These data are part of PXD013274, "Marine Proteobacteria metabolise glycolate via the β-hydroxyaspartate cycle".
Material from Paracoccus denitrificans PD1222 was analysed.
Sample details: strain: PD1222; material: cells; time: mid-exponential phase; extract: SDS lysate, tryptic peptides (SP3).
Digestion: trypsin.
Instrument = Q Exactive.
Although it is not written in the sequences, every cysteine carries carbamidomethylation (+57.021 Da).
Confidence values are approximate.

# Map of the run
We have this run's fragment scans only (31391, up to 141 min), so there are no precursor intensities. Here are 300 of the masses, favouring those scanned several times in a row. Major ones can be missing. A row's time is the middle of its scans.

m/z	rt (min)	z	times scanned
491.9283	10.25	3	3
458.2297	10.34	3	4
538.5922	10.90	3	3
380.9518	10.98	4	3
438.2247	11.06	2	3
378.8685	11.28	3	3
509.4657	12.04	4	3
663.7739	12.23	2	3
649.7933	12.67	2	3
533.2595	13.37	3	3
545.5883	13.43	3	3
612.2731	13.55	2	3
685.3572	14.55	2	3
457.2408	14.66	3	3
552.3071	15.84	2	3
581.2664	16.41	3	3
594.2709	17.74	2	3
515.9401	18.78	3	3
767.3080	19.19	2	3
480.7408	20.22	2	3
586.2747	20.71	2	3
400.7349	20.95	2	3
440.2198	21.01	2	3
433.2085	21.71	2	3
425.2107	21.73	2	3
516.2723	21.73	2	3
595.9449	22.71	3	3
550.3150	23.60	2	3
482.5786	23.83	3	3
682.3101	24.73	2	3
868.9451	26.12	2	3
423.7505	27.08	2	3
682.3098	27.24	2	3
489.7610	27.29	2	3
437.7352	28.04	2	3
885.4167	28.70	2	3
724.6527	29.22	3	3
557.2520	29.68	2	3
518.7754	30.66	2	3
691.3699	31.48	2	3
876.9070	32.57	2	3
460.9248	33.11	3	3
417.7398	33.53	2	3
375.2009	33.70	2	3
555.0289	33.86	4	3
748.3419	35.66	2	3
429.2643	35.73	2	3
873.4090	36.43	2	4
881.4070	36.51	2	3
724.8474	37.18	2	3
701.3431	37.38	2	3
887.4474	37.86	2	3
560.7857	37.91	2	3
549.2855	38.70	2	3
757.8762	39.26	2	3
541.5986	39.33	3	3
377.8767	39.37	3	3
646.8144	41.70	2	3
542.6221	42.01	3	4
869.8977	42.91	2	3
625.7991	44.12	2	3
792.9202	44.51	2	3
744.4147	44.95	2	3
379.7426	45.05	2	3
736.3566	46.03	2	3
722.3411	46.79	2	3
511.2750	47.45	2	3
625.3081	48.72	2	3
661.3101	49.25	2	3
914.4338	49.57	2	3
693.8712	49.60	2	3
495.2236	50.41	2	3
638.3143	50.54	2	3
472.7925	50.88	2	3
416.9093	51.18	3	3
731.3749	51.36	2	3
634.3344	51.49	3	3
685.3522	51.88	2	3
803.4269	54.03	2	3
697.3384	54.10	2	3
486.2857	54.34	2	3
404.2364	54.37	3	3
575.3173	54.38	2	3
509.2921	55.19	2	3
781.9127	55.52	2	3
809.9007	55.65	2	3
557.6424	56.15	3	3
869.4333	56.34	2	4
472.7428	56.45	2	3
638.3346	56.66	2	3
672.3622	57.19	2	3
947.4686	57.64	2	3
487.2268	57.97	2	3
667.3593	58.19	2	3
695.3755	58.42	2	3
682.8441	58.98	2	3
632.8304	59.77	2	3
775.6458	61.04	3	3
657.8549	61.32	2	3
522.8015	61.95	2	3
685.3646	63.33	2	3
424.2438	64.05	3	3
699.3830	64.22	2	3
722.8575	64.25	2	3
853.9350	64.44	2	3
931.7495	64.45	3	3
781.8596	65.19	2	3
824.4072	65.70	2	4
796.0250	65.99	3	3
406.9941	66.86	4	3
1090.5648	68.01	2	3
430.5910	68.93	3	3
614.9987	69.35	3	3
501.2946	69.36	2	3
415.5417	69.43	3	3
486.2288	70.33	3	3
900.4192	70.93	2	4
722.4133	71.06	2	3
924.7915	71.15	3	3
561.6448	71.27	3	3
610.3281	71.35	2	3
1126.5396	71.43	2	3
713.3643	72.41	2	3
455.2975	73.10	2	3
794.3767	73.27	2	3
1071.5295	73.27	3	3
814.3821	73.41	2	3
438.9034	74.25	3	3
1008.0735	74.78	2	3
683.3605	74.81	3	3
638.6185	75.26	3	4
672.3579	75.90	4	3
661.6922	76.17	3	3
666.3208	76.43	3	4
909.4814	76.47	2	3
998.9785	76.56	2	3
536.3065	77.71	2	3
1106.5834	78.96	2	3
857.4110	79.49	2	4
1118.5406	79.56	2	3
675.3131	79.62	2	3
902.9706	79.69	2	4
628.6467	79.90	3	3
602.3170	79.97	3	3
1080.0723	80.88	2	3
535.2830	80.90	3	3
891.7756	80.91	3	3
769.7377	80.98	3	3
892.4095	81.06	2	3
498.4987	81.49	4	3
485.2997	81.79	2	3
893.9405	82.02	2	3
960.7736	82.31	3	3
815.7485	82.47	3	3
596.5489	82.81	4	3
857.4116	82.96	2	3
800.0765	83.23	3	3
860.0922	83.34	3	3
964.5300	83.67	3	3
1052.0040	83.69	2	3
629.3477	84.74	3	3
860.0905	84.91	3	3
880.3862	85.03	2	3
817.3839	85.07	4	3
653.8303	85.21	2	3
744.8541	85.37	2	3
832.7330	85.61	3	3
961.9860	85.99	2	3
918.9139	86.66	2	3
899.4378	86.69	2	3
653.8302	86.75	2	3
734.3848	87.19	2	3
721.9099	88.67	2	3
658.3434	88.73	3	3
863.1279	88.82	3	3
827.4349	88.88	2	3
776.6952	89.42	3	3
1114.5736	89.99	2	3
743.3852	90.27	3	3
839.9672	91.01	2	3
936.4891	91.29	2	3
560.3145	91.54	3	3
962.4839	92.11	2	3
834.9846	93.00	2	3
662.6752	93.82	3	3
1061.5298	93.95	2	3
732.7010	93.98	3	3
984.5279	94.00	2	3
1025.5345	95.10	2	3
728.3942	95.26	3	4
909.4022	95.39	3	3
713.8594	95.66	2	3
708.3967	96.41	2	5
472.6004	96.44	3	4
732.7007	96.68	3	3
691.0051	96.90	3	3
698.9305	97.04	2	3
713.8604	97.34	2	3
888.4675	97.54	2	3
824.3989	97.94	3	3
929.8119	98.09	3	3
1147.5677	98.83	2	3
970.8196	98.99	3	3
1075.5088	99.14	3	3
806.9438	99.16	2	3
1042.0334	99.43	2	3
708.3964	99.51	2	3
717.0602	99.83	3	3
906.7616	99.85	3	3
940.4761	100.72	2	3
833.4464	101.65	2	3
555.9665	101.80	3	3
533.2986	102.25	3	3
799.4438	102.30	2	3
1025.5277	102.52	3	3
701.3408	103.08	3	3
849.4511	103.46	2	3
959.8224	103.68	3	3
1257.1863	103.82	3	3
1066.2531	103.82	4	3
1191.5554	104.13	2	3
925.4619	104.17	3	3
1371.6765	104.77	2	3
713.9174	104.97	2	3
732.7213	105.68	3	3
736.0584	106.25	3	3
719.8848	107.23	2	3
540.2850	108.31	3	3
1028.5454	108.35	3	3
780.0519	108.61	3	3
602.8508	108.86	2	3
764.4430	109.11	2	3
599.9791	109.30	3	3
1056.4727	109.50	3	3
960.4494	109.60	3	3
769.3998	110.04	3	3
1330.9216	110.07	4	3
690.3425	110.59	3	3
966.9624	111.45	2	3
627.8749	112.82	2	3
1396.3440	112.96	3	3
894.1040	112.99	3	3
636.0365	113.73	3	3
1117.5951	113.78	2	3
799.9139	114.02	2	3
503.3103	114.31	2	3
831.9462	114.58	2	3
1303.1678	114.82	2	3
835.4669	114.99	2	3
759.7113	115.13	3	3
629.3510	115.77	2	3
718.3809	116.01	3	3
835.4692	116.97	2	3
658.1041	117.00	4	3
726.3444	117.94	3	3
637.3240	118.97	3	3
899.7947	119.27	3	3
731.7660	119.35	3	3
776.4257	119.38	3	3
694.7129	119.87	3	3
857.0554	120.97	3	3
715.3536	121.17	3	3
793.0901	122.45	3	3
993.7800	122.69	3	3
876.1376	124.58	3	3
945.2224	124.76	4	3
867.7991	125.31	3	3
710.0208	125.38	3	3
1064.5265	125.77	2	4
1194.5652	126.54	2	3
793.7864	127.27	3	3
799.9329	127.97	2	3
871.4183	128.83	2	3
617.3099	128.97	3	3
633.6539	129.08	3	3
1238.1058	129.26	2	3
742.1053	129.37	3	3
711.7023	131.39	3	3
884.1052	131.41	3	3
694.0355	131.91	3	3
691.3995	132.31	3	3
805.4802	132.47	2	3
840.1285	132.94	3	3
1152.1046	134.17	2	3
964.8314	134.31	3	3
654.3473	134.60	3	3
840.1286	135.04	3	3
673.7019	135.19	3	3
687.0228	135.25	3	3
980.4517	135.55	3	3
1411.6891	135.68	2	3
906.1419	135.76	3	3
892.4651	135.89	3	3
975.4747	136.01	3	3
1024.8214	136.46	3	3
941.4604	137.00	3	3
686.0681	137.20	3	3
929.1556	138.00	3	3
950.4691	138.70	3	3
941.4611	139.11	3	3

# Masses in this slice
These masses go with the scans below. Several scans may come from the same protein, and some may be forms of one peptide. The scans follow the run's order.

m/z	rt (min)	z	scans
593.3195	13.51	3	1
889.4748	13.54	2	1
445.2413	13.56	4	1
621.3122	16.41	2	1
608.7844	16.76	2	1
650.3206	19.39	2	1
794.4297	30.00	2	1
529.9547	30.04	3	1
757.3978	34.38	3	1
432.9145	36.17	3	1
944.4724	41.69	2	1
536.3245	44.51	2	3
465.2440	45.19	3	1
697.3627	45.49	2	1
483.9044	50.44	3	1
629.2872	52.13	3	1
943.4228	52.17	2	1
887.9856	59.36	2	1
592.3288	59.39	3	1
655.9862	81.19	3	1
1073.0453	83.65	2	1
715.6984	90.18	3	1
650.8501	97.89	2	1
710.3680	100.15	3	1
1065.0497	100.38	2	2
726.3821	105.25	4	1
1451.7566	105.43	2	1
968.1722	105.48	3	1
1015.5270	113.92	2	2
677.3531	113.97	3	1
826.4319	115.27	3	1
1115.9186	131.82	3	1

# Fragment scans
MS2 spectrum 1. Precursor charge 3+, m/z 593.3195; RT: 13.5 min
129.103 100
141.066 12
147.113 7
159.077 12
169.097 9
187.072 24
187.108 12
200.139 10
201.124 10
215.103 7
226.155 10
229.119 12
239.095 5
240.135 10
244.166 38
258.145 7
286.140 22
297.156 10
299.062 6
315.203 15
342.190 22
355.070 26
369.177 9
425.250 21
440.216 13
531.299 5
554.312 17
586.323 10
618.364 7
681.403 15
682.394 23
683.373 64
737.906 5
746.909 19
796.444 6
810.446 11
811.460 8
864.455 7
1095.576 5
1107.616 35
Explained peaks: 147.113: y1 +K, 244.166: y2 +P, 315.203: y3 +A, 258.145: y5^2 +AE, 586.323: y6 +A, 683.373: y7 +P, 342.190: y7^2, 811.460: y8 +K, 1107.616: y12, 554.312: y12^2, 618.364: y13^2 +K, 682.394: y15^2 +GA, 746.909: y16^2 +E, 796.444: y17^2 +V, 531.299: y17^3, 187.072: b2 +AD, 286.140: b3 +V, 1095.576: b12, 129.103: y1-H2O, 226.155: y2-H2O, 737.906: y16-H2O^2, 440.216: b10-NH3^2, 159.077: a2, 169.097: internal PA, 187.108: internal DV-CO, 200.139: internal AK, 201.124: internal VE-CO, 215.103: internal DV, 229.119: internal VE, 240.135: internal PAA, 297.156: internal PGAA, 369.177: internal PAAE, 425.250: internal PGAAK
Best match: ADVEGAKPGAAKPAAEAPK
Confidence: 99%
Other candidates: none
Source protein: Acetyltransferase component of pyruvate dehydrogenase complex (Pden_3890, A1B8W2)

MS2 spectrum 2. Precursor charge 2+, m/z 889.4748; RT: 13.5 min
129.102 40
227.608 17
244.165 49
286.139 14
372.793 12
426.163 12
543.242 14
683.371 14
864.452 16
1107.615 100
The same neutral mass as scan 1, at another charge and at about the same time. Recurring here: that scan's b3, y2, y7 and y12.
Explained peaks: 244.165: y2 +PK, 683.371: y7, 1107.615: y12, 286.139: b3 +ADV, 543.242: b6 +EGA, 129.102: y1-H2O
Best match: ADVEGAKPGAAKPAAEAPK
Confidence: 90%
Other candidates: none
Source protein: Acetyltransferase component of pyruvate dehydrogenase complex (Pden_3890, A1B8W2)

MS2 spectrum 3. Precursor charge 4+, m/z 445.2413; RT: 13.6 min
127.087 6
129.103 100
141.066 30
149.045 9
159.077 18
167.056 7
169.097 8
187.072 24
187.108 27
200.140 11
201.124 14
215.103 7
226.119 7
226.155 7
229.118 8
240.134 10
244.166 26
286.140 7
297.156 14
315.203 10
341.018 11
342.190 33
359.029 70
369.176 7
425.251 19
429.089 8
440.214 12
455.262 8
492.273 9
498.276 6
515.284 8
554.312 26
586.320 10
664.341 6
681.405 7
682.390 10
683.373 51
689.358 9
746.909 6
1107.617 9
Same neutral mass as scan 1, at another charge and at about the same time. Shared peaks include that scan's y3, y6, y7, y7^2, y12, y12^2, y15^2 and y16^2.
Explained peaks: 244.166: y2 +PK, 315.203: y3 +A, 515.284: y5 +AE, 586.320: y6 +A, 683.373: y7 +P, 342.190: y7^2, 1107.617: y12, 554.312: y12^2, 682.390: y15^2 +GAK, 455.262: y15^3, 746.909: y16^2 +E, 498.276: y16^3, 187.072: b2 +AD, 286.140: b3 +V, 129.103: y1-H2O, 226.155: y2-H2O, 440.214: b10-NH3^2, 159.077: a2, 226.119: internal PGA, 240.134: internal PAA, 297.156: internal PGAA, 369.176: internal PAAE, 425.251: internal PGAAK
Best match: ADVEGAKPGAAKPAAEAPK
Confidence: 99%
Other candidates: none
Source protein: Acetyltransferase component of pyruvate dehydrogenase complex (Pden_3890, A1B8W2)

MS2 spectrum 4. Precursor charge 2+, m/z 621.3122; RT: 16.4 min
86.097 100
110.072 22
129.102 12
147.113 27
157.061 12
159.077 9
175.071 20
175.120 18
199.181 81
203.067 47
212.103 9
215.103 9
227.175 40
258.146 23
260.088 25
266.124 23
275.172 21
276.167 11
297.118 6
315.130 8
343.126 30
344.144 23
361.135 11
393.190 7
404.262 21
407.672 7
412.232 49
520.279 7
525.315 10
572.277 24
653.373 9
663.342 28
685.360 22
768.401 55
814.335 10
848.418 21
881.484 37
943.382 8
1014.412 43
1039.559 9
Explained peaks: 147.113: y1 +K, 275.172: y2 +Q, 412.232: y3 +H, 525.315: y4 +I, 653.373: y5 +Q, 768.401: y6 +D, 881.484: y7 +L, 1039.559: y9 +GT, 520.279: y9^2, 203.067: b2 +SD, 260.088: b3 +G, 361.135: b4 +T, 129.102: y1-H2O, 258.146: y2-NH3, 343.126: b4-H2O, 175.071: a2, 159.077: internal GT, 266.124: internal HQ, 86.097: immonium L/I, 110.072: immonium H
Best match: SDGTLDQIHQK
Confidence: 99%
Other candidates: none
Source protein: Amino acid ABC transporter substrate-binding protein, PAAT family (Pden_5081, A1BC97)

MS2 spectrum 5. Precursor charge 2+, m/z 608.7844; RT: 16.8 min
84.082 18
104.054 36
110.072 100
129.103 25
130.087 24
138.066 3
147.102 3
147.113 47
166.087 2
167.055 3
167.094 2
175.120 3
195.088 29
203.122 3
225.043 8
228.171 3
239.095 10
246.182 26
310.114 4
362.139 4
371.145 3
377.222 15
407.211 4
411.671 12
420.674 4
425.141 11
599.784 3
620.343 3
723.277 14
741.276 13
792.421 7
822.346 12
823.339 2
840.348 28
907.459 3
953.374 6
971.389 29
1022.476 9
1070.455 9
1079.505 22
Explained peaks: 147.113: y1 +K, 246.182: y2 +V, 377.222: y3 +M, 620.343: y6 +GSV, 792.421: y8 +TA, 907.459: y9 +D, 1022.476: y10 +D, 1079.505: y11 +G, 195.088: b2 +HG, 310.114: b3 +D, 425.141: b4 +D, 741.276: b8, 371.145: b8^2, 840.348: b9 +V, 420.674: b9^2, 971.389: b10 +M, 1070.455: b11 +V, 129.103: y1-H2O, 130.087: y1-NH3, 228.171: y2-H2O, 723.277: b8-H2O, 362.139: b8-H2O^2, 822.346: b9-H2O, 411.671: b9-H2O^2, 953.374: b10-H2O, 167.094: a2, 599.784: parent-H2O^2, 84.082: immonium K-NH3, 104.054: immonium M, 110.072: immonium H
Best match: HGDDTAGSVMVK
Confidence: 99%
Other candidates: none
Source protein: DUF1491 family protein (Pden_0417, A1AZ37)

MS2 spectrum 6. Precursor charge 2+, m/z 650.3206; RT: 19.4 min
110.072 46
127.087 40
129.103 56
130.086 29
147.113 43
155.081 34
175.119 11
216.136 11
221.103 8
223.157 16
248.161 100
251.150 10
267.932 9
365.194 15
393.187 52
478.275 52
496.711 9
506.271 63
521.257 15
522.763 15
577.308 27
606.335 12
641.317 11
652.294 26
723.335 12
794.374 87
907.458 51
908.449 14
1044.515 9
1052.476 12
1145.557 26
Explained peaks: 147.113: y1 +K, 248.161: y2 +T, 521.257: y5 +GTD, 652.294: y6 +M, 723.335: y7 +A, 794.374: y8 +A, 907.458: y9 +I, 1044.515: y10 +H, 522.763: y10^2, 1145.557: y11 +T, 155.081: b2 +GP, 393.187: b4 +TH, 506.271: b5 +I, 577.308: b6 +A, 1052.476: b11, 129.103: y1-H2O, 130.086: y1-NH3, 127.087: a2, 365.194: a4, 478.275: a5, 641.317: parent-H2O^2, 223.157: internal HI-CO, 251.150: internal HI, 110.072: immonium H
Best match: GPTHIAAMGTDTK
Confidence: 99%
Other candidates: none
Source protein: Iminosuccinate reductase (bhcD, A1B8Z0)

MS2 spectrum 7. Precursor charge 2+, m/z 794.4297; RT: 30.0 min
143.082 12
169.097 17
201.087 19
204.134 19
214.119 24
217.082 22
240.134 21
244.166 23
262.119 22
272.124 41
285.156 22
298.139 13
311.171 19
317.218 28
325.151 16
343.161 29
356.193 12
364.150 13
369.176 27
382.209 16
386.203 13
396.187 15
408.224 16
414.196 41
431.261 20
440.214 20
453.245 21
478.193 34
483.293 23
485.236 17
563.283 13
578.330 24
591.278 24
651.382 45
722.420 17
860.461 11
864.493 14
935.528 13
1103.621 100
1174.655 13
Explained peaks: 244.166: y2 +PK, 483.293: y5 +PAA, 651.382: y7 +PA, 722.420: y8 +A, 864.493: y10 +AA, 935.528: y11 +A, 1103.621: y13 +PA, 1174.655: y14 +A, 201.087: b2 +AE, 272.124: b3 +A, 343.161: b4 +A, 414.196: b5 +A, 485.236: b6 +A, 325.151: b4-H2O, 396.187: b5-H2O, 386.203: a5, 143.082: internal AA, 169.097: internal AP, 214.119: internal AAA, 240.134: internal AAP, 285.156: internal AAAA, 311.171: internal AAAP, 382.209: internal PAAAA, 408.224: internal PAPAA, 453.245: internal PAAAAA
Best match: AEAAAAPAAAAAPAPAAPK
Confidence: 99%
Other candidates: none
Source protein: Acetyltransferase component of pyruvate dehydrogenase complex (Pden_3890, A1B8W2)

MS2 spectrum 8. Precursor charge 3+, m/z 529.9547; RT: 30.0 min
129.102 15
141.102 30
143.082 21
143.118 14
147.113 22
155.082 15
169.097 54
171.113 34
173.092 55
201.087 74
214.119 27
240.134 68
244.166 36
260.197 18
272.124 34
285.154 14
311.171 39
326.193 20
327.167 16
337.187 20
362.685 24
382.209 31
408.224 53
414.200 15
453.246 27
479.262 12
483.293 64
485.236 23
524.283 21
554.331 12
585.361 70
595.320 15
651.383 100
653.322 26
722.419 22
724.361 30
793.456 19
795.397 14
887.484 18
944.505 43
The same neutral mass as scan 7, in a different charge state and at about the same time. Shared peaks include scan 7's b2, b3, b5, b6, y2, y5, y7 and y8.
Explained peaks: 147.113: y1 +K, 244.166: y2 +P, 483.293: y5 +PAA, 554.331: y6 +A, 651.383: y7 +P, 326.193: y7^2, 722.419: y8 +A, 793.456: y9 +A, 201.087: b2 +AE, 272.124: b3 +A, 414.200: b5 +AA, 485.236: b6 +A, 653.322: b8 +PA, 724.361: b9 +A, 795.397: b10 +A, 129.102: y1-H2O, 173.092: a2, 524.283: parent-NH3^3, 141.102: internal AP-CO, 143.082: internal AA, 169.097: internal AP, 214.119: internal AAA, 240.134: internal AAP, 285.154: internal AAAA, 311.171: internal AAAP, 337.187: internal APAP, 382.209: internal PAAAA, 408.224: internal PAPAA, 453.246: internal PAAAAA
Best match: AEAAAAPAAAAAPAPAAPK
Confidence: 99%
Other candidates: none
Source protein: Acetyltransferase component of pyruvate dehydrogenase complex (Pden_3890, A1B8W2)

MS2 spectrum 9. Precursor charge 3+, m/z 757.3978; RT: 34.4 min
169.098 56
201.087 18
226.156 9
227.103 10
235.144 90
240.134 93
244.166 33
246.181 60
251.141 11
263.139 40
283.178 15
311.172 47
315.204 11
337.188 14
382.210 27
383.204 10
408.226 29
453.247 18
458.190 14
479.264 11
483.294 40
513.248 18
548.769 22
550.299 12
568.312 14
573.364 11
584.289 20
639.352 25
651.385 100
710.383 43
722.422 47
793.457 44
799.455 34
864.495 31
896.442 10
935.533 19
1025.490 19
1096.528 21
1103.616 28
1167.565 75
Compared with scan 7, this peptide measures about 682.33 Da heavier. Recurring here: scan 7's b2, y2, y5, y7, y8, y10, y11 and y13. Shifted by that mass: scan 7's b4 to 1025.490 (b11 here), b5 to 1096.528 (b12 here), b6 to 1167.565 (b13 here).
Explained peaks: 244.166: y2 +PK, 315.204: y3 +A, 483.294: y5 +PA, 651.385: y7 +PA, 722.422: y8 +A, 793.457: y9 +A, 864.495: y10 +A, 935.533: y11 +A, 1103.616: y13 +PA, 201.087: b2 +AE, 458.190: b5 +ADA, 1025.490: b11, 513.248: b11^2, 1096.528: b12 +A, 548.769: b12^2, 1167.565: b13 +A, 584.289: b13^2, 226.156: y2-H2O, 169.098: internal AP, 240.134: internal AAP, 311.172: internal AAAP, 337.188: internal APAP, 382.210: internal PAAAA, 408.226: internal PAPAA, 453.247: internal PAAAAA, 568.312: internal PKAEAA
Best match: AEADAPKAEAAAAPAAAAAPAPAAPK
Confidence: 99%
Other candidates: none
Source protein: Acetyltransferase component of pyruvate dehydrogenase complex (Pden_3890, A1B8W2)

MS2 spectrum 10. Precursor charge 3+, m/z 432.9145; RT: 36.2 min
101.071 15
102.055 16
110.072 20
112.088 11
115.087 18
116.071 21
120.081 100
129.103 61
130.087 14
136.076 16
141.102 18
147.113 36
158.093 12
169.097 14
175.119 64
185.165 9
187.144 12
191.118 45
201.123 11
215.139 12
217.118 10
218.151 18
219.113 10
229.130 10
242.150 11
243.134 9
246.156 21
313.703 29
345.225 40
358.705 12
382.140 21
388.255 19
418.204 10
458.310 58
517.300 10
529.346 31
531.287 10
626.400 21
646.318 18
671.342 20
Explained peaks: 175.119: y1 +R, 246.156: y2 +A, 345.225: y3 +V, 458.310: y4 +L, 529.346: y5 +A, 626.400: y6 +P, 313.703: y6^2, 671.342: b6, 158.093: y1-NH3, 229.130: y2-NH3, 169.097: b2-NH3, 101.071: immonium Q, 102.055: immonium E, 112.088: immonium R-NH3
Best match: GKQELDPALVAR
Confidence: 99%
Other candidates: none
Source protein: Iminosuccinate reductase (bhcD, A1B8Z0)

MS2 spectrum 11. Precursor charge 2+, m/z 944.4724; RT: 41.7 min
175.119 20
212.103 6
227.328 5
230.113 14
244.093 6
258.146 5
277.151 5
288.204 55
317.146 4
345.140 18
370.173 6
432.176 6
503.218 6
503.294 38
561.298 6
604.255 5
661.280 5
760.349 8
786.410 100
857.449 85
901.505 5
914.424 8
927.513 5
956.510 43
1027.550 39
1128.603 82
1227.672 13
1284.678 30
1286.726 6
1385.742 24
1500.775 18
Explained peaks: 175.119: y1 +R, 288.204: y2 +I, 561.298: y5 +GTD, 786.410: y7 +PQ, 857.449: y8 +A, 956.510: y9 +V, 1027.550: y10 +A, 1128.603: y11 +T, 1227.672: y12 +V, 1385.742: y14 +TG, 1500.775: y15 +D, 604.255: b6, 661.280: b7 +G, 760.349: b8 +V, 370.173: b4-H2O, 914.424: b10-H2O, 212.103: internal TQ-H2O, 230.113: internal TQ, 244.093: internal QD, 258.146: internal TGV, 317.146: internal STQ, 345.140: internal TQD, 432.176: internal STQD
Best match: ASTQDTGVTAVAPQGTDIR
Confidence: 99%
Other candidates: none
Source protein: Amino acid ABC transporter substrate-binding protein, PAAT family (Pden_5081, A1BC97)

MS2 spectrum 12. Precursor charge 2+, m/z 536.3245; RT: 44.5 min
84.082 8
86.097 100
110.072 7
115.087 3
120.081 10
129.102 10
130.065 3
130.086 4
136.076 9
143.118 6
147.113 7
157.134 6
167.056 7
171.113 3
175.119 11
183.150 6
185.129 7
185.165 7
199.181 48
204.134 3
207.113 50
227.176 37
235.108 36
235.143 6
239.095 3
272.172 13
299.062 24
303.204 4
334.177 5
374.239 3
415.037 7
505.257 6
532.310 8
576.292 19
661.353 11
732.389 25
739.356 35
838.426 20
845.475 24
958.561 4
Explained peaks: 147.113: y1 +K, 303.204: y3 +GV, 374.239: y4 +A, 532.310: y6 +GT, 661.353: y7 +E, 732.389: y8 +A, 845.475: y9 +I, 958.561: y10 +L, 227.176: b2 +IL, 129.102: y1-H2O, 130.086: y1-NH3, 199.181: a2, 157.134: internal IA-CO, 185.129: internal IA, 84.082: immonium K-NH3, 86.097: immonium L/I
Best match: ILIAEGTAGVK
Confidence: 99%
Other candidates: none
Source protein: Acetyltransferase component of pyruvate dehydrogenase complex (Pden_3890, A1B8W2)
Probably co-isolated: SFVYACAVR (2+, m/z 536.77): 175.119: y1, 235.108: b2, 334.177: b3, 505.257: y4, 576.292: y5, 739.356: y6, 838.426: y7

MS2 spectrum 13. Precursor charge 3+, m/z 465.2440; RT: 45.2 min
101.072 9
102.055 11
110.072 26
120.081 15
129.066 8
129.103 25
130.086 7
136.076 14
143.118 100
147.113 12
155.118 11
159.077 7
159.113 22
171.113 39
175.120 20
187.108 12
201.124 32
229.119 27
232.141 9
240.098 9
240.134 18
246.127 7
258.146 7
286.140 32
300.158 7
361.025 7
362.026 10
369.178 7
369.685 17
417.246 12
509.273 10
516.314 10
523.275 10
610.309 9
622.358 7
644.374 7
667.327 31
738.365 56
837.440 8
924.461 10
Explained peaks: 175.120: y1 +R, 232.141: y2 +G, 523.275: y5 +GPH, 610.309: y6 +S, 667.327: y7 +G, 738.365: y8 +A, 369.685: y8^2, 837.440: y9 +V, 924.461: y10 +S, 171.113: b2 +GI, 286.140: b3 +D, 143.118: a2, 258.146: a3, 101.072: internal AG-CO, 129.066: internal AG, 159.077: internal AS, 159.113: internal SV-CO, 187.108: internal SV, 201.124: internal ID-CO, 229.119: internal ID, 300.158: internal DLA, 110.072: immonium H
Best match: GIDLASVAGSGPHGR
Confidence: 99%
Other candidates: none
Source protein: Acetyltransferase component of pyruvate dehydrogenase complex (Pden_3890, A1B8W2)

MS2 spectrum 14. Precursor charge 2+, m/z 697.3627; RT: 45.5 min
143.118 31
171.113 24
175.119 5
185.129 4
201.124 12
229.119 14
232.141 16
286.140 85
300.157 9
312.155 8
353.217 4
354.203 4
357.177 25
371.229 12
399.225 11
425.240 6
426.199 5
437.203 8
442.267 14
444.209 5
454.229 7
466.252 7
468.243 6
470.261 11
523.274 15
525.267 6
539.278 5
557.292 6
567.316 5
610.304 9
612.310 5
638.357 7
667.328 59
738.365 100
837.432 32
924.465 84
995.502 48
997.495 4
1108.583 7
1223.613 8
Same neutral mass as scan 13, in a different charge state and at about the same time. Recurring here: that scan's y1, y2, y5, y6, y7, y8, y9 and y10.
Explained peaks: 175.119: y1 +R, 232.141: y2 +G, 466.252: y4 +PH, 523.274: y5 +G, 610.304: y6 +S, 667.328: y7 +G, 738.365: y8 +A, 837.432: y9 +V, 924.465: y10 +S, 995.502: y11 +A, 1108.583: y12 +L, 1223.613: y13 +D, 612.310: y13^2, 171.113: b2 +GI, 286.140: b3 +D, 399.225: b4 +L, 470.261: b5 +A, 557.292: b6 +S, 539.278: b6-H2O, 638.357: b7-H2O, 143.118: a2, 371.229: a4, 442.267: a5, 185.129: internal LA, 201.124: internal ID-CO, 229.119: internal ID, 300.157: internal DLA
Best match: GIDLASVAGSGPHGR
Confidence: 99%
Other candidates: none
Source protein: Acetyltransferase component of pyruvate dehydrogenase complex (Pden_3890, A1B8W2)

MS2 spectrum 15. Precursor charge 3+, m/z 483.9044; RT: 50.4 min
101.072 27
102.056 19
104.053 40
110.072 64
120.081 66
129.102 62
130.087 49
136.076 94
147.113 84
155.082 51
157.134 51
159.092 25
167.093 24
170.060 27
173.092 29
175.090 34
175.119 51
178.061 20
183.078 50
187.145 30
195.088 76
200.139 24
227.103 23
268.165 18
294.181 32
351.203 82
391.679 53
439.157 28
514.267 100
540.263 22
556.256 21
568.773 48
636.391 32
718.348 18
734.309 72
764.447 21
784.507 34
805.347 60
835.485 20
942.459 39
Explained peaks: 147.113: y1 +K, 294.181: y2 +F, 351.203: y3 +G, 514.267: y4 +Y, 942.459: y8, 540.263: y9^2 +H, 568.773: y10^2 +G, 129.102: y1-H2O, 130.087: y1-NH3, 183.078: b2-H2O, 734.309: b7-H2O, 805.347: b8-H2O, 102.056: a1, 173.092: a2, 167.093: internal GH-CO, 195.088: internal GH, 439.157: internal GHED, 110.072: immonium H, 120.081: immonium F, 136.076: immonium Y
Best match: EAIGHEDALYGFK
Confidence: 99%
Other candidates: none
Source protein: Iminosuccinate reductase (bhcD, A1B8Z0)

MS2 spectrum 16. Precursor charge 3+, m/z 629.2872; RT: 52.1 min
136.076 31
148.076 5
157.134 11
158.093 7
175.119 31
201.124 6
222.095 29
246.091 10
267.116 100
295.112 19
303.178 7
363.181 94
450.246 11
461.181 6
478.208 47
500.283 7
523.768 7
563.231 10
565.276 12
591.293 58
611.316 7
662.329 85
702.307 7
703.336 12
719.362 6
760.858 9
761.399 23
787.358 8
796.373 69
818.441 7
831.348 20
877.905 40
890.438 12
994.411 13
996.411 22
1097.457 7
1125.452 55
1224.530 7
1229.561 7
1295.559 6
Explained peaks: 175.119: y1 +R, 363.181: y3 +GM, 478.208: y4 +D, 591.293: y5 +L, 662.329: y6 +A, 761.399: y7 +V, 890.438: y8 +E, 703.336: y12^2, 760.858: y13^2 +D, 796.373: y14^2 +A, 877.905: y15^2 +Y, 295.112: b2 +MY, 996.411: b8, 1125.452: b9 +E, 563.231: b9^2, 1224.530: b10 +V, 1295.559: b11 +A, 158.093: y1-NH3, 461.181: y4-NH3, 267.116: a2, 1097.457: a9, 136.076: immonium Y
Best match: MYADRETEEVALDGMR
Confidence: 99%
Other candidates: none
Source protein: Acetyltransferase component of pyruvate dehydrogenase complex (Pden_3890, A1B8W2)

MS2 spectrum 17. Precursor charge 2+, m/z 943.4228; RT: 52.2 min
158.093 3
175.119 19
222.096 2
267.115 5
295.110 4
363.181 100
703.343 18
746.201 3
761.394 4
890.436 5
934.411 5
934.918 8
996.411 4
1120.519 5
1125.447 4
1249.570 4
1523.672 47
The same neutral mass as scan 16, at another charge and at about the same time. Recurring here: that scan's b2, b8, b9, y1, y3, y7, y8 and y12^2.
Explained peaks: 175.119: y1 +R, 363.181: y3 +GM, 761.394: y7, 890.436: y8 +E, 1120.519: y10 +TE, 1249.570: y11 +E, 703.343: y12^2 +R, 295.110: b2 +MY, 996.411: b8, 1125.447: b9 +E, 1523.672: b13, 158.093: y1-NH3, 267.115: a2, 934.411: parent-H2O^2, 934.918: parent-NH3^2
Best match: MYADRETEEVALDGMR
Confidence: 99%
Other candidates: none
Source protein: Acetyltransferase component of pyruvate dehydrogenase complex (Pden_3890, A1B8W2)

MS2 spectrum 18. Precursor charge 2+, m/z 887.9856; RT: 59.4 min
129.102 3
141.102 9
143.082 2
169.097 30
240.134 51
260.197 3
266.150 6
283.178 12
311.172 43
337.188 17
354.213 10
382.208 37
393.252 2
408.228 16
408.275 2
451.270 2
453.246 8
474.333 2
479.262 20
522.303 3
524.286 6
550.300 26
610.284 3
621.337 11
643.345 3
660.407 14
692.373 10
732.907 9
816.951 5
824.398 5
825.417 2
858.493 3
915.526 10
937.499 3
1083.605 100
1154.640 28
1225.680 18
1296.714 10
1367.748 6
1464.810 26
Explained peaks: 260.197: y2 +LK, 474.333: y4 +TI, 858.493: y8, 1083.605: y11 +PAG, 1154.640: y12 +A, 1225.680: y13 +A, 1296.714: y14 +A, 1367.748: y15 +A, 1464.810: y16 +P, 732.907: y16^2, 816.951: y18^2 +PA, 143.082: b2 +AA, 240.134: b3 +P, 311.172: b4 +A, 408.228: b5 +P, 479.262: b6 +A, 550.300: b7 +A, 621.337: b8 +A, 692.373: b9 +A, 129.102: y1-H2O, 283.178: a4, 451.270: a6, 522.303: a7, 141.102: internal AP-CO, 169.097: internal AP, 266.150: internal PAP, 337.188: internal APAP, 382.208: internal PAAAA
Best match: AAPAPAAAAPAGPSAETILK
Confidence: 99%
Other candidates: none
Source protein: Acetyltransferase component of pyruvate dehydrogenase complex (Pden_3890, A1B8W2)

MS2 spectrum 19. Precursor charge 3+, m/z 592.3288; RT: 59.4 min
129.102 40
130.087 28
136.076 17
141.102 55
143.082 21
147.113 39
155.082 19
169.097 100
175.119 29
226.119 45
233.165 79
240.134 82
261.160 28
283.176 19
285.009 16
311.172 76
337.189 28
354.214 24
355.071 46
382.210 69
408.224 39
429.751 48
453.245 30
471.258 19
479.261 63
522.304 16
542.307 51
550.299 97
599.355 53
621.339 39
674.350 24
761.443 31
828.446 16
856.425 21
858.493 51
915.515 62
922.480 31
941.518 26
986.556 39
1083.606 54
The same neutral mass as scan 18, at another charge and at about the same time. Recurring here: that scan's b3, b4, b5, b6, b7, b8, y8 and y11.
Explained peaks: 147.113: y1 +K, 761.443: y7, 858.493: y8 +P, 429.751: y8^2, 915.515: y9 +G, 986.556: y10 +A, 1083.606: y11 +P, 542.307: y11^2, 143.082: b2 +AA, 240.134: b3 +P, 311.172: b4 +A, 408.224: b5 +P, 479.261: b6 +A, 550.299: b7 +A, 621.339: b8 +A, 129.102: y1-H2O, 130.087: y1-NH3, 283.176: a4, 522.304: a7, 141.102: internal AP-CO, 155.082: internal GP, 169.097: internal AP, 226.119: internal PAG, 337.189: internal APAP, 382.210: internal PAAAA
Best match: AAPAPAAAAPAGPSAETILK
Confidence: 99%
Other candidates: none
Source protein: Acetyltransferase component of pyruvate dehydrogenase complex (Pden_3890, A1B8W2)

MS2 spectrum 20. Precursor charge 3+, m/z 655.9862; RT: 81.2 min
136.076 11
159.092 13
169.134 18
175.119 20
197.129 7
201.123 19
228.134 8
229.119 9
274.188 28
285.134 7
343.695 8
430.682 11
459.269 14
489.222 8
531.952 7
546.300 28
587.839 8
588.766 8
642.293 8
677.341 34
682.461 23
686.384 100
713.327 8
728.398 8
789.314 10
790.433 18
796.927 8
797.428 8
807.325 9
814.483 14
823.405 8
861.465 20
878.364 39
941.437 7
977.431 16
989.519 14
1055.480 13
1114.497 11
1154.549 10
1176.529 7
Explained peaks: 175.119: y1 +R, 274.188: y2 +V, 459.269: y4 +GQ, 546.300: y5 +S, 677.341: y6 +M, 790.433: y7 +L, 861.465: y8 +A, 989.519: y9 +Q, 807.325: b7, 878.364: b8 +A, 977.431: b9 +V, 489.222: b9^2, 1176.529: b11 +QA, 588.766: b11^2, 789.314: b7-H2O, 430.682: b8-H2O^2, 228.134: internal VQ
Best match: RFDDDASAVQALMSGQVR
Confidence: 99%
Other candidates: none
Source protein: Amino acid ABC transporter substrate-binding protein, PAAT family (Pden_5081, A1BC97)

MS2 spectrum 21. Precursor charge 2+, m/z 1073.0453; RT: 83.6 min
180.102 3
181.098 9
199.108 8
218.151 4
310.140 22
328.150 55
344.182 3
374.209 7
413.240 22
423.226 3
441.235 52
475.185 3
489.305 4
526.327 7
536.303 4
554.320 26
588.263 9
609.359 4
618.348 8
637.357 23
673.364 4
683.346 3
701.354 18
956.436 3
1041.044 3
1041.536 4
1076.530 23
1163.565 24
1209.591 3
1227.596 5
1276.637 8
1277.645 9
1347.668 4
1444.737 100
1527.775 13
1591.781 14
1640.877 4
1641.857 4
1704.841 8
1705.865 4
Explained peaks: 218.151: y2 +AK, 489.305: y5 +GTL, 618.348: y6 +E, 1076.530: y10, 1163.565: y11 +S, 1276.637: y12 +L, 1347.668: y13 +A, 1444.737: y14 +P, 1591.781: y15 +M[+15.9949], 1704.841: y16 +L, 199.108: b2 +PT, 328.150: b3 +E, 441.235: b4 +I, 554.320: b5 +L, 701.354: b6 +M[+15.9949], 1527.775: y15-CH4SO, 181.098: b2-H2O, 310.140: b3-H2O, 423.226: b4-H2O, 536.303: b5-H2O, 637.357: b6-CH4SO, 683.346: b6-H2O, 413.240: a4, 526.327: a5, 673.364: a6, 1041.044: parent-CH4SO^2, 344.182: internal TEI, 374.209: internal ILM[+15.9949], 1041.536: parent-CH4SO^2+i, 1277.645: y12+i
Best match: PTEILM[+15.9949]PALSPTMEEGTLAK
Confidence: 99%
Other candidates: none
Source protein: Acetyltransferase component of pyruvate dehydrogenase complex (Pden_3890, A1B8W2)

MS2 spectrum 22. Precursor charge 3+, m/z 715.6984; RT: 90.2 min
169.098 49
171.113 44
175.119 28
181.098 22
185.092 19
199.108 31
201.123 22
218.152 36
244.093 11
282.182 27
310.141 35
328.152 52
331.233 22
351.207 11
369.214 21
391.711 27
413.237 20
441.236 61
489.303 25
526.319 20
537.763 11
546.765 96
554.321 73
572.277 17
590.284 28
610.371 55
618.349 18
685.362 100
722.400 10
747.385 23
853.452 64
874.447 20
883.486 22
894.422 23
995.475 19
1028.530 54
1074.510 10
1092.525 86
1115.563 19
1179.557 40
The same neutral mass as scan 21, in a different charge state, but 7 min later. A modification may sit on another residue here, which would move the fragments between the two sites. Shared peaks include that scan's b2, b3, b4, b5, y2, y5 and y6.
Explained peaks: 218.152: y2 +AK, 331.233: y3 +L, 489.303: y5 +GT, 618.349: y6 +E, 747.385: y7 +E, 894.422: y8 +M[+15.9949], 995.475: y9 +T, 1092.525: y10 +P, 546.765: y10^2, 1179.557: y11 +S, 590.284: y11^2, 199.108: b2 +PT, 328.152: b3 +E, 441.236: b4 +I, 554.321: b5 +L, 685.362: b6 +M, 853.452: b8 +PA, 201.123: y2-NH3, 1028.530: y10-CH4SO, 1074.510: y10-H2O, 537.763: y10-H2O^2, 1115.563: y11-CH4SO, 181.098: b2-H2O, 310.141: b3-H2O, 171.113: a2, 413.237: a4, 169.098: internal PA, 185.092: internal SP, 282.182: internal PAL, 369.214: internal PALS
Best match: PTEILMPALSPTM[+15.9949]EEGTLAK
Confidence: 99%
Other candidates: none
Source protein: Acetyltransferase component of pyruvate dehydrogenase complex (Pden_3890, A1B8W2)

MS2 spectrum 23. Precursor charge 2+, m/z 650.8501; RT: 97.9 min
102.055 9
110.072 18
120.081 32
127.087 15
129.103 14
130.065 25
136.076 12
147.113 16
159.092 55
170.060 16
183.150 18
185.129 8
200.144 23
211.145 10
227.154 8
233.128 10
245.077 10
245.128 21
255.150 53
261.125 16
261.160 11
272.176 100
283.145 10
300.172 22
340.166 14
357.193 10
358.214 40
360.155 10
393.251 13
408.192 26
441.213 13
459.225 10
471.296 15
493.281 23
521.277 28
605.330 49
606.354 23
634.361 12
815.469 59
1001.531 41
Explained peaks: 147.113: y1 +K, 393.251: y3 +FV, 605.330: y5 +PD, 815.469: y7 +PL, 1001.531: y9 +GE, 300.172: b2 +WL, 357.193: b3 +G, 129.103: y1-H2O, 272.176: a2, 183.150: internal PL-CO, 211.145: internal PL, 360.155: internal PDF, 459.225: internal PDFV, 102.055: immonium E, 120.081: immonium F, 159.092: immonium W
Best match: WLGEPLPDFVK
Confidence: 99%
Other candidates: none
Source protein: Amino acid ABC transporter substrate-binding protein, PAAT family (Pden_5081, A1BC97)

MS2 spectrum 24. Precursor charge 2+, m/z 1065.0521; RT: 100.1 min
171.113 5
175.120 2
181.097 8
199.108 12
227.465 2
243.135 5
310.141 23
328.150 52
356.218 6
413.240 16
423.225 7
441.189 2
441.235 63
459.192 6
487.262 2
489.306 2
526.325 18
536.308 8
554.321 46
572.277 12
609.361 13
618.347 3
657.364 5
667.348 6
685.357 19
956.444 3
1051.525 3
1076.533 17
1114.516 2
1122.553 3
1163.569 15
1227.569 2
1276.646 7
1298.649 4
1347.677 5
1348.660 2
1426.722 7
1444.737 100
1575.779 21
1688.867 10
Against scan 22, this peptide measures about 15.98 Da lighter. Recurring here: that scan's b2, b3, b4, b5, b6, y5 and y6. Shifted by that mass: that scan's y10 to 1076.533, y11 to 1163.569.
Explained peaks: 489.306: y5, 618.347: y6 +E, 1076.533: y10, 1163.569: y11 +S, 1276.646: y12 +L, 1347.677: y13 +A, 1444.737: y14 +P, 1575.779: y15 +M, 1688.867: y16 +L, 199.108: b2 +PT, 328.150: b3 +E, 441.235: b4 +I, 554.321: b5 +L, 685.357: b6 +M, 1426.722: y14-H2O, 181.097: b2-H2O, 310.141: b3-H2O, 423.225: b4-H2O, 536.308: b5-H2O, 667.348: b6-H2O, 171.113: a2, 413.240: a4, 526.325: a5, 657.364: a6, 243.135: internal EI, 356.218: internal EIL, 459.192: internal PTME, 487.262: internal EILM
Best match: PTEILMPALSPTMEEGTLAK
Confidence: 99%
Other candidates: none
Source protein: Acetyltransferase component of pyruvate dehydrogenase complex (Pden_3890, A1B8W2)

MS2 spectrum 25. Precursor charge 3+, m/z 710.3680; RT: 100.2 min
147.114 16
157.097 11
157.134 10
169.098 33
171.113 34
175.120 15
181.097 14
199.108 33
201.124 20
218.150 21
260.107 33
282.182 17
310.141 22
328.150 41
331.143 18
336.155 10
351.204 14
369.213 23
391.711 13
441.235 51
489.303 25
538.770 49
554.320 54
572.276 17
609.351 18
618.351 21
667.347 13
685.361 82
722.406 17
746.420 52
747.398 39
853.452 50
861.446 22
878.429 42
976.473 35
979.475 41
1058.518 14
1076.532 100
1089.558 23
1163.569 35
The same neutral mass as scan 24, at another charge and at about the same time. Recurring here: scan 24's b3, b4, b5, b6, y5, y6, y10 and y11.
Explained peaks: 147.114: y1 +K, 218.150: y2 +A, 489.303: y5 +GTL, 618.351: y6 +E, 747.398: y7 +E, 878.429: y8 +M, 979.475: y9 +T, 1076.532: y10 +P, 538.770: y10^2, 1163.569: y11 +S, 199.108: b2 +PT, 328.150: b3 +E, 441.235: b4 +I, 554.320: b5 +L, 685.361: b6 +M, 853.452: b8 +PA, 201.124: y2-NH3, 1058.518: y10-H2O, 181.097: b2-H2O, 310.141: b3-H2O, 667.347: b6-H2O, 171.113: a2, 169.098: internal PA, 282.182: internal PAL, 369.213: internal PALS
Best match: PTEILMPALSPTMEEGTLAK
Confidence: 99%
Other candidates: none
Source protein: Acetyltransferase component of pyruvate dehydrogenase complex (Pden_3890, A1B8W2)

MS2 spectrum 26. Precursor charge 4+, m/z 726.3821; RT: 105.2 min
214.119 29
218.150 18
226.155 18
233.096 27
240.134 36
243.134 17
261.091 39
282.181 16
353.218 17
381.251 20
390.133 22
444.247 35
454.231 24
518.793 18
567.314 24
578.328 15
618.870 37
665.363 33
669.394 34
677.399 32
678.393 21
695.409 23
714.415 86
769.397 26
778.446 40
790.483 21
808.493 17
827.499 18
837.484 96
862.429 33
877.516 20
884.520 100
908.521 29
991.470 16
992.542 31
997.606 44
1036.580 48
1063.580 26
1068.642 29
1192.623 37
Explained peaks: 218.150: y2 +AK, 444.247: y4 +PE, 669.394: y6 +PK, 837.484: y8 +PA, 908.521: y9 +A, 1036.580: y11 +GA, 518.793: y11^2, 769.397: y16^2, 862.429: y18^2 +GE, 991.470: y20^2 +EE, 214.119: b2 +VN, 695.409: b7, 808.493: b8 +L, 578.328: b6-H2O, 677.399: b7-H2O, 790.483: b8-H2O, 226.155: internal PK, 240.134: internal AAP, 243.134: internal LE, 282.181: internal PIA, 381.251: internal PIAV
Best match: VNTPIAVLLEEGESADDIGAAPAPKPEAK
Confidence: 90%
Other candidates: none
Source protein: Acetyltransferase component of pyruvate dehydrogenase complex (Pden_3890, A1B8W2)
Probably co-isolated: VDPAALGLPLLSER (2+, m/z 725.92): 454.231: b5, 567.314: b6, 714.415: y6, 827.499: y7, 884.520: y8, 997.606: y9, 1068.642: y10

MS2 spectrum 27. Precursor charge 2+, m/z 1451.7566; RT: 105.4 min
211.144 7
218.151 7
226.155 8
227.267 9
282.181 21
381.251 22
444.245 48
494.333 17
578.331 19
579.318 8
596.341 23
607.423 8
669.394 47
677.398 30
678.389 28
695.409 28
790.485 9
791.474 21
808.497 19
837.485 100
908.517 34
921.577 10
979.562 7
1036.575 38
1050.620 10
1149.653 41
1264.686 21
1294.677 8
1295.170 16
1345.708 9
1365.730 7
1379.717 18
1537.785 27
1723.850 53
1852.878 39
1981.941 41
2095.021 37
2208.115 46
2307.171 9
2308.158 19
The same neutral mass as scan 26, in a different charge state and at about the same time. The peaks in common include scan 26's b7, b8, y2, y4, y6, y8, y9 and y11.
Explained peaks: 218.151: y2 +AK, 444.245: y4 +PE, 669.394: y6 +PK, 837.485: y8 +PA, 908.517: y9 +A, 979.562: y10 +A, 1036.575: y11 +G, 1149.653: y12 +I, 1264.686: y13 +D, 1379.717: y14 +D, 1537.785: y16 +SA, 1723.850: y18 +GE, 1852.878: y19 +E, 1981.941: y20 +E, 2095.021: y21 +L, 2208.115: y22 +L, 2307.171: y23 +V, 1294.677: y26^2 +PIA, 596.341: b6, 695.409: b7 +V, 808.497: b8 +L, 921.577: b9 +L, 1050.620: b10 +E, 1365.730: b13 +EGE, 578.331: b6-H2O, 579.318: b6-NH3, 677.398: b7-H2O, 678.389: b7-NH3, 790.485: b8-H2O, 791.474: b8-NH3, 211.144: internal PI, 226.155: internal PK, 282.181: internal PIA, 381.251: internal PIAV, 494.333: internal PIAVL, 1295.170: y26^2+i, 2308.158: y23+i
Best match: VNTPIAVLLEEGESADDIGAAPAPKPEAK
Confidence: 99%
Other candidates: none
Source protein: Acetyltransferase component of pyruvate dehydrogenase complex (Pden_3890, A1B8W2)

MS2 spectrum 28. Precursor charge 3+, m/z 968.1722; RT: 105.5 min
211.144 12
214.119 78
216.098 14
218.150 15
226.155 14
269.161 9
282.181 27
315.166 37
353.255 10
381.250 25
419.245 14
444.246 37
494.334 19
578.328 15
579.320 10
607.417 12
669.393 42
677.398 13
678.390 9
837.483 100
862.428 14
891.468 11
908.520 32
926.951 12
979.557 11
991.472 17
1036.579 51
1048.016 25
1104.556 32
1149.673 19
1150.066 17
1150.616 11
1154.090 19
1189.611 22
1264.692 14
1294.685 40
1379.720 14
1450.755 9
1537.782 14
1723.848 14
The same neutral mass as scan 27, at another charge and at about the same time. Shared peaks include that scan's y10, y11, y12, y13, y14, y16, y18 and y26^2.
Explained peaks: 218.150: y2 +AK, 444.246: y4 +PE, 669.393: y6 +PK, 837.483: y8 +PA, 419.245: y8^2, 908.520: y9 +A, 979.557: y10 +A, 1036.579: y11 +G, 1149.673: y12 +I, 1264.692: y13 +D, 1379.720: y14 +D, 1450.755: y15 +A, 1537.782: y16 +S, 1723.848: y18 +GE, 862.428: y18^2, 926.951: y19^2 +E, 991.472: y20^2 +E, 1048.016: y21^2 +L, 1104.556: y22^2 +L, 1154.090: y23^2 +V, 1189.611: y24^2 +A, 1294.685: y26^2 +PI, 214.119: b2 +VN, 315.166: b3 +T, 578.328: b6-H2O, 677.398: b7-H2O, 211.144: internal PI, 216.098: internal NT, 226.155: internal PK, 282.181: internal PIA, 381.250: internal PIAV, 494.334: internal PIAVL, 607.417: internal PIAVLL
Best match: VNTPIAVLLEEGESADDIGAAPAPKPEAK
Confidence: 99%
Other candidates: none
Source protein: Acetyltransferase component of pyruvate dehydrogenase complex (Pden_3890, A1B8W2)

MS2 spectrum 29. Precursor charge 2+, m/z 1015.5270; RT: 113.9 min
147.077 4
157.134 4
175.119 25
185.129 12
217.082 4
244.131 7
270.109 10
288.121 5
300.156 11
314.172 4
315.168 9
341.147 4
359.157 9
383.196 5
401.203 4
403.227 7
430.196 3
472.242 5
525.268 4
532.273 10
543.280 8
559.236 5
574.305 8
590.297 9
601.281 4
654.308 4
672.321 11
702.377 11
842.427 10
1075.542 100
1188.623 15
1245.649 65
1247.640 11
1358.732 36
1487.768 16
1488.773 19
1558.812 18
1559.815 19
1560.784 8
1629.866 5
Explained peaks: 175.119: y1 +R, 403.227: y3 +LD, 532.273: y4 +E, 702.377: y6 +AV, 1075.542: y9 +PFE, 1188.623: y10 +L, 1245.649: y11 +G, 1358.732: y12 +L, 1487.768: y13 +E, 1558.812: y14 +A, 185.129: b2 +LA, 300.156: b3 +D, 401.203: b4 +T, 472.242: b5 +A, 543.280: b6 +A, 672.321: b7 +E, 842.427: b9 +LG, 383.196: b4-H2O, 525.268: b6-H2O, 654.308: b7-H2O, 157.134: a2, 217.082: internal DT, 244.131: internal TAA, 270.109: internal ADT-H2O, 288.121: internal ADT, 314.172: internal AEL, 359.157: internal ADTA, 1488.773: y13+i, 1559.815: y14+i
Best match: LADTAAELGLPFEAVELDR
Confidence: 99%
Other candidates: none
Source protein: Iminosuccinate reductase (bhcD, A1B8Z0)

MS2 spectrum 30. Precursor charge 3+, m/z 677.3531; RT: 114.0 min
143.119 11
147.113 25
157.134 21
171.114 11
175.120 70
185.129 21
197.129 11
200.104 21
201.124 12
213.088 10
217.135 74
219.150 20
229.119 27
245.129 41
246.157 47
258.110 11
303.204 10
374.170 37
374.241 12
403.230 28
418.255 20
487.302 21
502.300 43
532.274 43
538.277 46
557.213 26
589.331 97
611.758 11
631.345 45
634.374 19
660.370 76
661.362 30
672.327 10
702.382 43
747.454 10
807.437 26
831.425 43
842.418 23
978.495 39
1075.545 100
Same neutral mass as scan 29, at another charge and at about the same time. Shared peaks include that scan's b2, b7, y1, y3, y4, y6 and y9.
Explained peaks: 175.120: y1 +R, 403.230: y3 +LD, 532.274: y4 +E, 631.345: y5 +V, 702.382: y6 +A, 831.425: y7 +E, 978.495: y8 +F, 1075.545: y9 +P, 538.277: y9^2, 185.129: b2 +LA, 672.327: b7, 157.134: a2, 143.119: internal LG-CO, 171.114: internal LG, 201.124: internal VE-CO, 217.135: internal PF-CO, 229.119: internal VE, 245.129: internal PF, 374.170: internal PFE
Best match: LADTAAELGLPFEAVELDR
Confidence: 99%
Other candidates: none
Source protein: Iminosuccinate reductase (bhcD, A1B8Z0)

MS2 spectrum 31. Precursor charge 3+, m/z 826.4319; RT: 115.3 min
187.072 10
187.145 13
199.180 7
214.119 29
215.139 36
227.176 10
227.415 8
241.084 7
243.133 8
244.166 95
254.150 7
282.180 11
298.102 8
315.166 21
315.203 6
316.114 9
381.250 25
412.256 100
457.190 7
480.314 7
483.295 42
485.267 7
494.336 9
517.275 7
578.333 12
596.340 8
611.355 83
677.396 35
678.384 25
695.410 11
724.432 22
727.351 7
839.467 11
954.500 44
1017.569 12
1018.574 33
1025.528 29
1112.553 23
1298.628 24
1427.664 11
Against scan 28, the neutral mass is about 425.22 Da lighter. The peaks in common include scan 28's b2 and b3. Moved by the same mass: scan 28's y6 to 244.166 (y2 here), y8 to 412.256 (y4 here), y9 to 483.295 (y5 here), y11 to 611.355 (y7 here), y13 to 839.467 (y9 here).
Explained peaks: 244.166: y2 +PK, 315.203: y3 +A, 412.256: y4 +P, 483.295: y5 +A, 611.355: y7 +GA, 724.432: y8 +I, 839.467: y9 +D, 954.500: y10 +D, 1025.528: y11 +A, 1112.553: y12 +S, 1298.628: y14 +GE, 1427.664: y15 +E, 214.119: b2 +VN, 315.166: b3 +T, 596.340: b6 +PIA, 695.410: b7 +V, 578.333: b6-H2O, 677.396: b7-H2O, 678.384: b7-NH3, 187.072: internal EG, 199.180: internal LL-CO, 215.139: internal LE-CO, 227.176: internal LL, 243.133: internal LE, 282.180: internal PIA, 298.102: internal EEG-H2O, 316.114: internal EEG, 381.250: internal PIAV, 494.336: internal PIAVL
Best match: VNTPIAVLLEEGESADDIGAAPAPK
Confidence: 99%
Other candidates: none
Source protein: Acetyltransferase component of pyruvate dehydrogenase complex (Pden_3890, A1B8W2)

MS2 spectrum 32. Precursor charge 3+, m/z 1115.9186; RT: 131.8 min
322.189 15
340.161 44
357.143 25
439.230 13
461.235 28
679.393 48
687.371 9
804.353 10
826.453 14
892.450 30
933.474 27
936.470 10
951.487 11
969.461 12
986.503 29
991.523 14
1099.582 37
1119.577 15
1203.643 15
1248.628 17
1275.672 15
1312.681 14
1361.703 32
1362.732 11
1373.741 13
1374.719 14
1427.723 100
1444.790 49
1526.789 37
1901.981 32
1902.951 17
Explained peaks: 461.235: y4, 892.450: y8, 991.523: y9 +V, 1119.577: y10 +Q, 1248.628: y11 +E, 1361.703: y12 +L, 1901.981: y18, 951.487: y18^2, 1203.643: b11, 1373.741: b13 +AV, 687.371: b13^2, 1444.790: b14 +A, 936.470: b19^2, 1526.789: y30-H2O^2, 1275.672: b25-H2O^2, 357.143: internal PGSD
Best match: KFDLSSQVQGIAVAPGSDALLEQVNAFVDQAK
Confidence: 90%
Other candidates: none
Source protein: Amino acid ABC transporter substrate-binding protein, PAAT family (Pden_5081, A1BC97)

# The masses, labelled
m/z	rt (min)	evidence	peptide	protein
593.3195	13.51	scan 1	ADVEGAKPGAAKPAAEAPK	Acetyltransferase component of pyruvate dehydrogenase complex (A1B8W2)
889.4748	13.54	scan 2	ADVEGAKPGAAKPAAEAPK	Acetyltransferase component of pyruvate dehydrogenase complex (A1B8W2)
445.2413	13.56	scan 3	ADVEGAKPGAAKPAAEAPK	Acetyltransferase component of pyruvate dehydrogenase complex (A1B8W2)
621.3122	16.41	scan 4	SDGTLDQIHQK	Amino acid ABC transporter substrate-binding protein, PAAT family (A1BC97)
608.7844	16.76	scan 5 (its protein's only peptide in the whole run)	HGDDTAGSVMVK	DUF1491 family protein (A1AZ37) (rests on one peptide)
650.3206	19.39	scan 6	GPTHIAAMGTDTK	bhcD
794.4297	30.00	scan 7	AEAAAAPAAAAAPAPAAPK	Acetyltransferase component of pyruvate dehydrogenase complex (A1B8W2)
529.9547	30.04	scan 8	AEAAAAPAAAAAPAPAAPK	Acetyltransferase component of pyruvate dehydrogenase complex (A1B8W2)
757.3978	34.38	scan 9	AEADAPKAEAAAAPAAAAAPAPAAPK	Acetyltransferase component of pyruvate dehydrogenase complex (A1B8W2)
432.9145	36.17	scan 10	GKQELDPALVAR	bhcD
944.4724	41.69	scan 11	ASTQDTGVTAVAPQGTDIR	Amino acid ABC transporter substrate-binding protein, PAAT family (A1BC97)
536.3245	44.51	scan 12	ILIAEGTAGVK	Acetyltransferase component of pyruvate dehydrogenase complex (A1B8W2)
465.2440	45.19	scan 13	GIDLASVAGSGPHGR	Acetyltransferase component of pyruvate dehydrogenase complex (A1B8W2)
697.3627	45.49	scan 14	GIDLASVAGSGPHGR	Acetyltransferase component of pyruvate dehydrogenase complex (A1B8W2)
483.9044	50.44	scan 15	EAIGHEDALYGFK	bhcD
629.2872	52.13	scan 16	MYADRETEEVALDGMR	Acetyltransferase component of pyruvate dehydrogenase complex (A1B8W2)
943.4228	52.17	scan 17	MYADRETEEVALDGMR	Acetyltransferase component of pyruvate dehydrogenase complex (A1B8W2)
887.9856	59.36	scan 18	AAPAPAAAAPAGPSAETILK	Acetyltransferase component of pyruvate dehydrogenase complex (A1B8W2)
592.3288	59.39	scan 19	AAPAPAAAAPAGPSAETILK	Acetyltransferase component of pyruvate dehydrogenase complex (A1B8W2)
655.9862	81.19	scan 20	RFDDDASAVQALMSGQVR	Amino acid ABC transporter substrate-binding protein, PAAT family (A1BC97)
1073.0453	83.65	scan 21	PTEILM[+15.9949]PALSPTMEEGTLAK	Acetyltransferase component of pyruvate dehydrogenase complex (A1B8W2)
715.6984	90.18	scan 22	PTEILMPALSPTM[+15.9949]EEGTLAK	Acetyltransferase component of pyruvate dehydrogenase complex (A1B8W2)
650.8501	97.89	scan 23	WLGEPLPDFVK	Amino acid ABC transporter substrate-binding protein, PAAT family (A1BC97)
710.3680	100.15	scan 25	PTEILMPALSPTMEEGTLAK	Acetyltransferase component of pyruvate dehydrogenase complex (A1B8W2)
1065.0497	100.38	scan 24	PTEILMPALSPTMEEGTLAK	Acetyltransferase component of pyruvate dehydrogenase complex (A1B8W2)
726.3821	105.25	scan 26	VNTPIAVLLEEGESADDIGAAPAPKPEAK	Acetyltransferase component of pyruvate dehydrogenase complex (A1B8W2)
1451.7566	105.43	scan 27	VNTPIAVLLEEGESADDIGAAPAPKPEAK	Acetyltransferase component of pyruvate dehydrogenase complex (A1B8W2)
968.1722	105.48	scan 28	VNTPIAVLLEEGESADDIGAAPAPKPEAK	Acetyltransferase component of pyruvate dehydrogenase complex (A1B8W2)
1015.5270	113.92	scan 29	LADTAAELGLPFEAVELDR	bhcD
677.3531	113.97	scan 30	LADTAAELGLPFEAVELDR	bhcD
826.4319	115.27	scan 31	VNTPIAVLLEEGESADDIGAAPAPK	Acetyltransferase component of pyruvate dehydrogenase complex (A1B8W2)
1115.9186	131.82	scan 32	KFDLSSQVQGIAVAPGSDALLEQVNAFVDQAK	Amino acid ABC transporter substrate-binding protein, PAAT family (A1BC97)

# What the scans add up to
- Scans 1, 2, 3, 7, 8, 9, 12, 13, 14, 16, 17, 18, 19, 21, 22, 24, 25, 26, 27, 28 and 31: 10 peptides of Acetyltransferase component of pyruvate dehydrogenase complex (Pden_3890, A1B8W2). These scans cover residues 2-21, 59-124, 145-159 and 163-217 of its 434 residues.
- Scans 4, 11, 20, 23 and 32: 5 peptides of Amino acid ABC transporter substrate-binding protein, PAAT family (Pden_5081, A1BC97). These scans cover residues 150-186 and 209-262 of its 265 residues.
- Scans 6, 10, 15, 29 and 30: 4 peptides of Iminosuccinate reductase (bhcD, A1B8Z0). These scans cover residues 42-54, 168-186 and 212-236 of its 320 residues.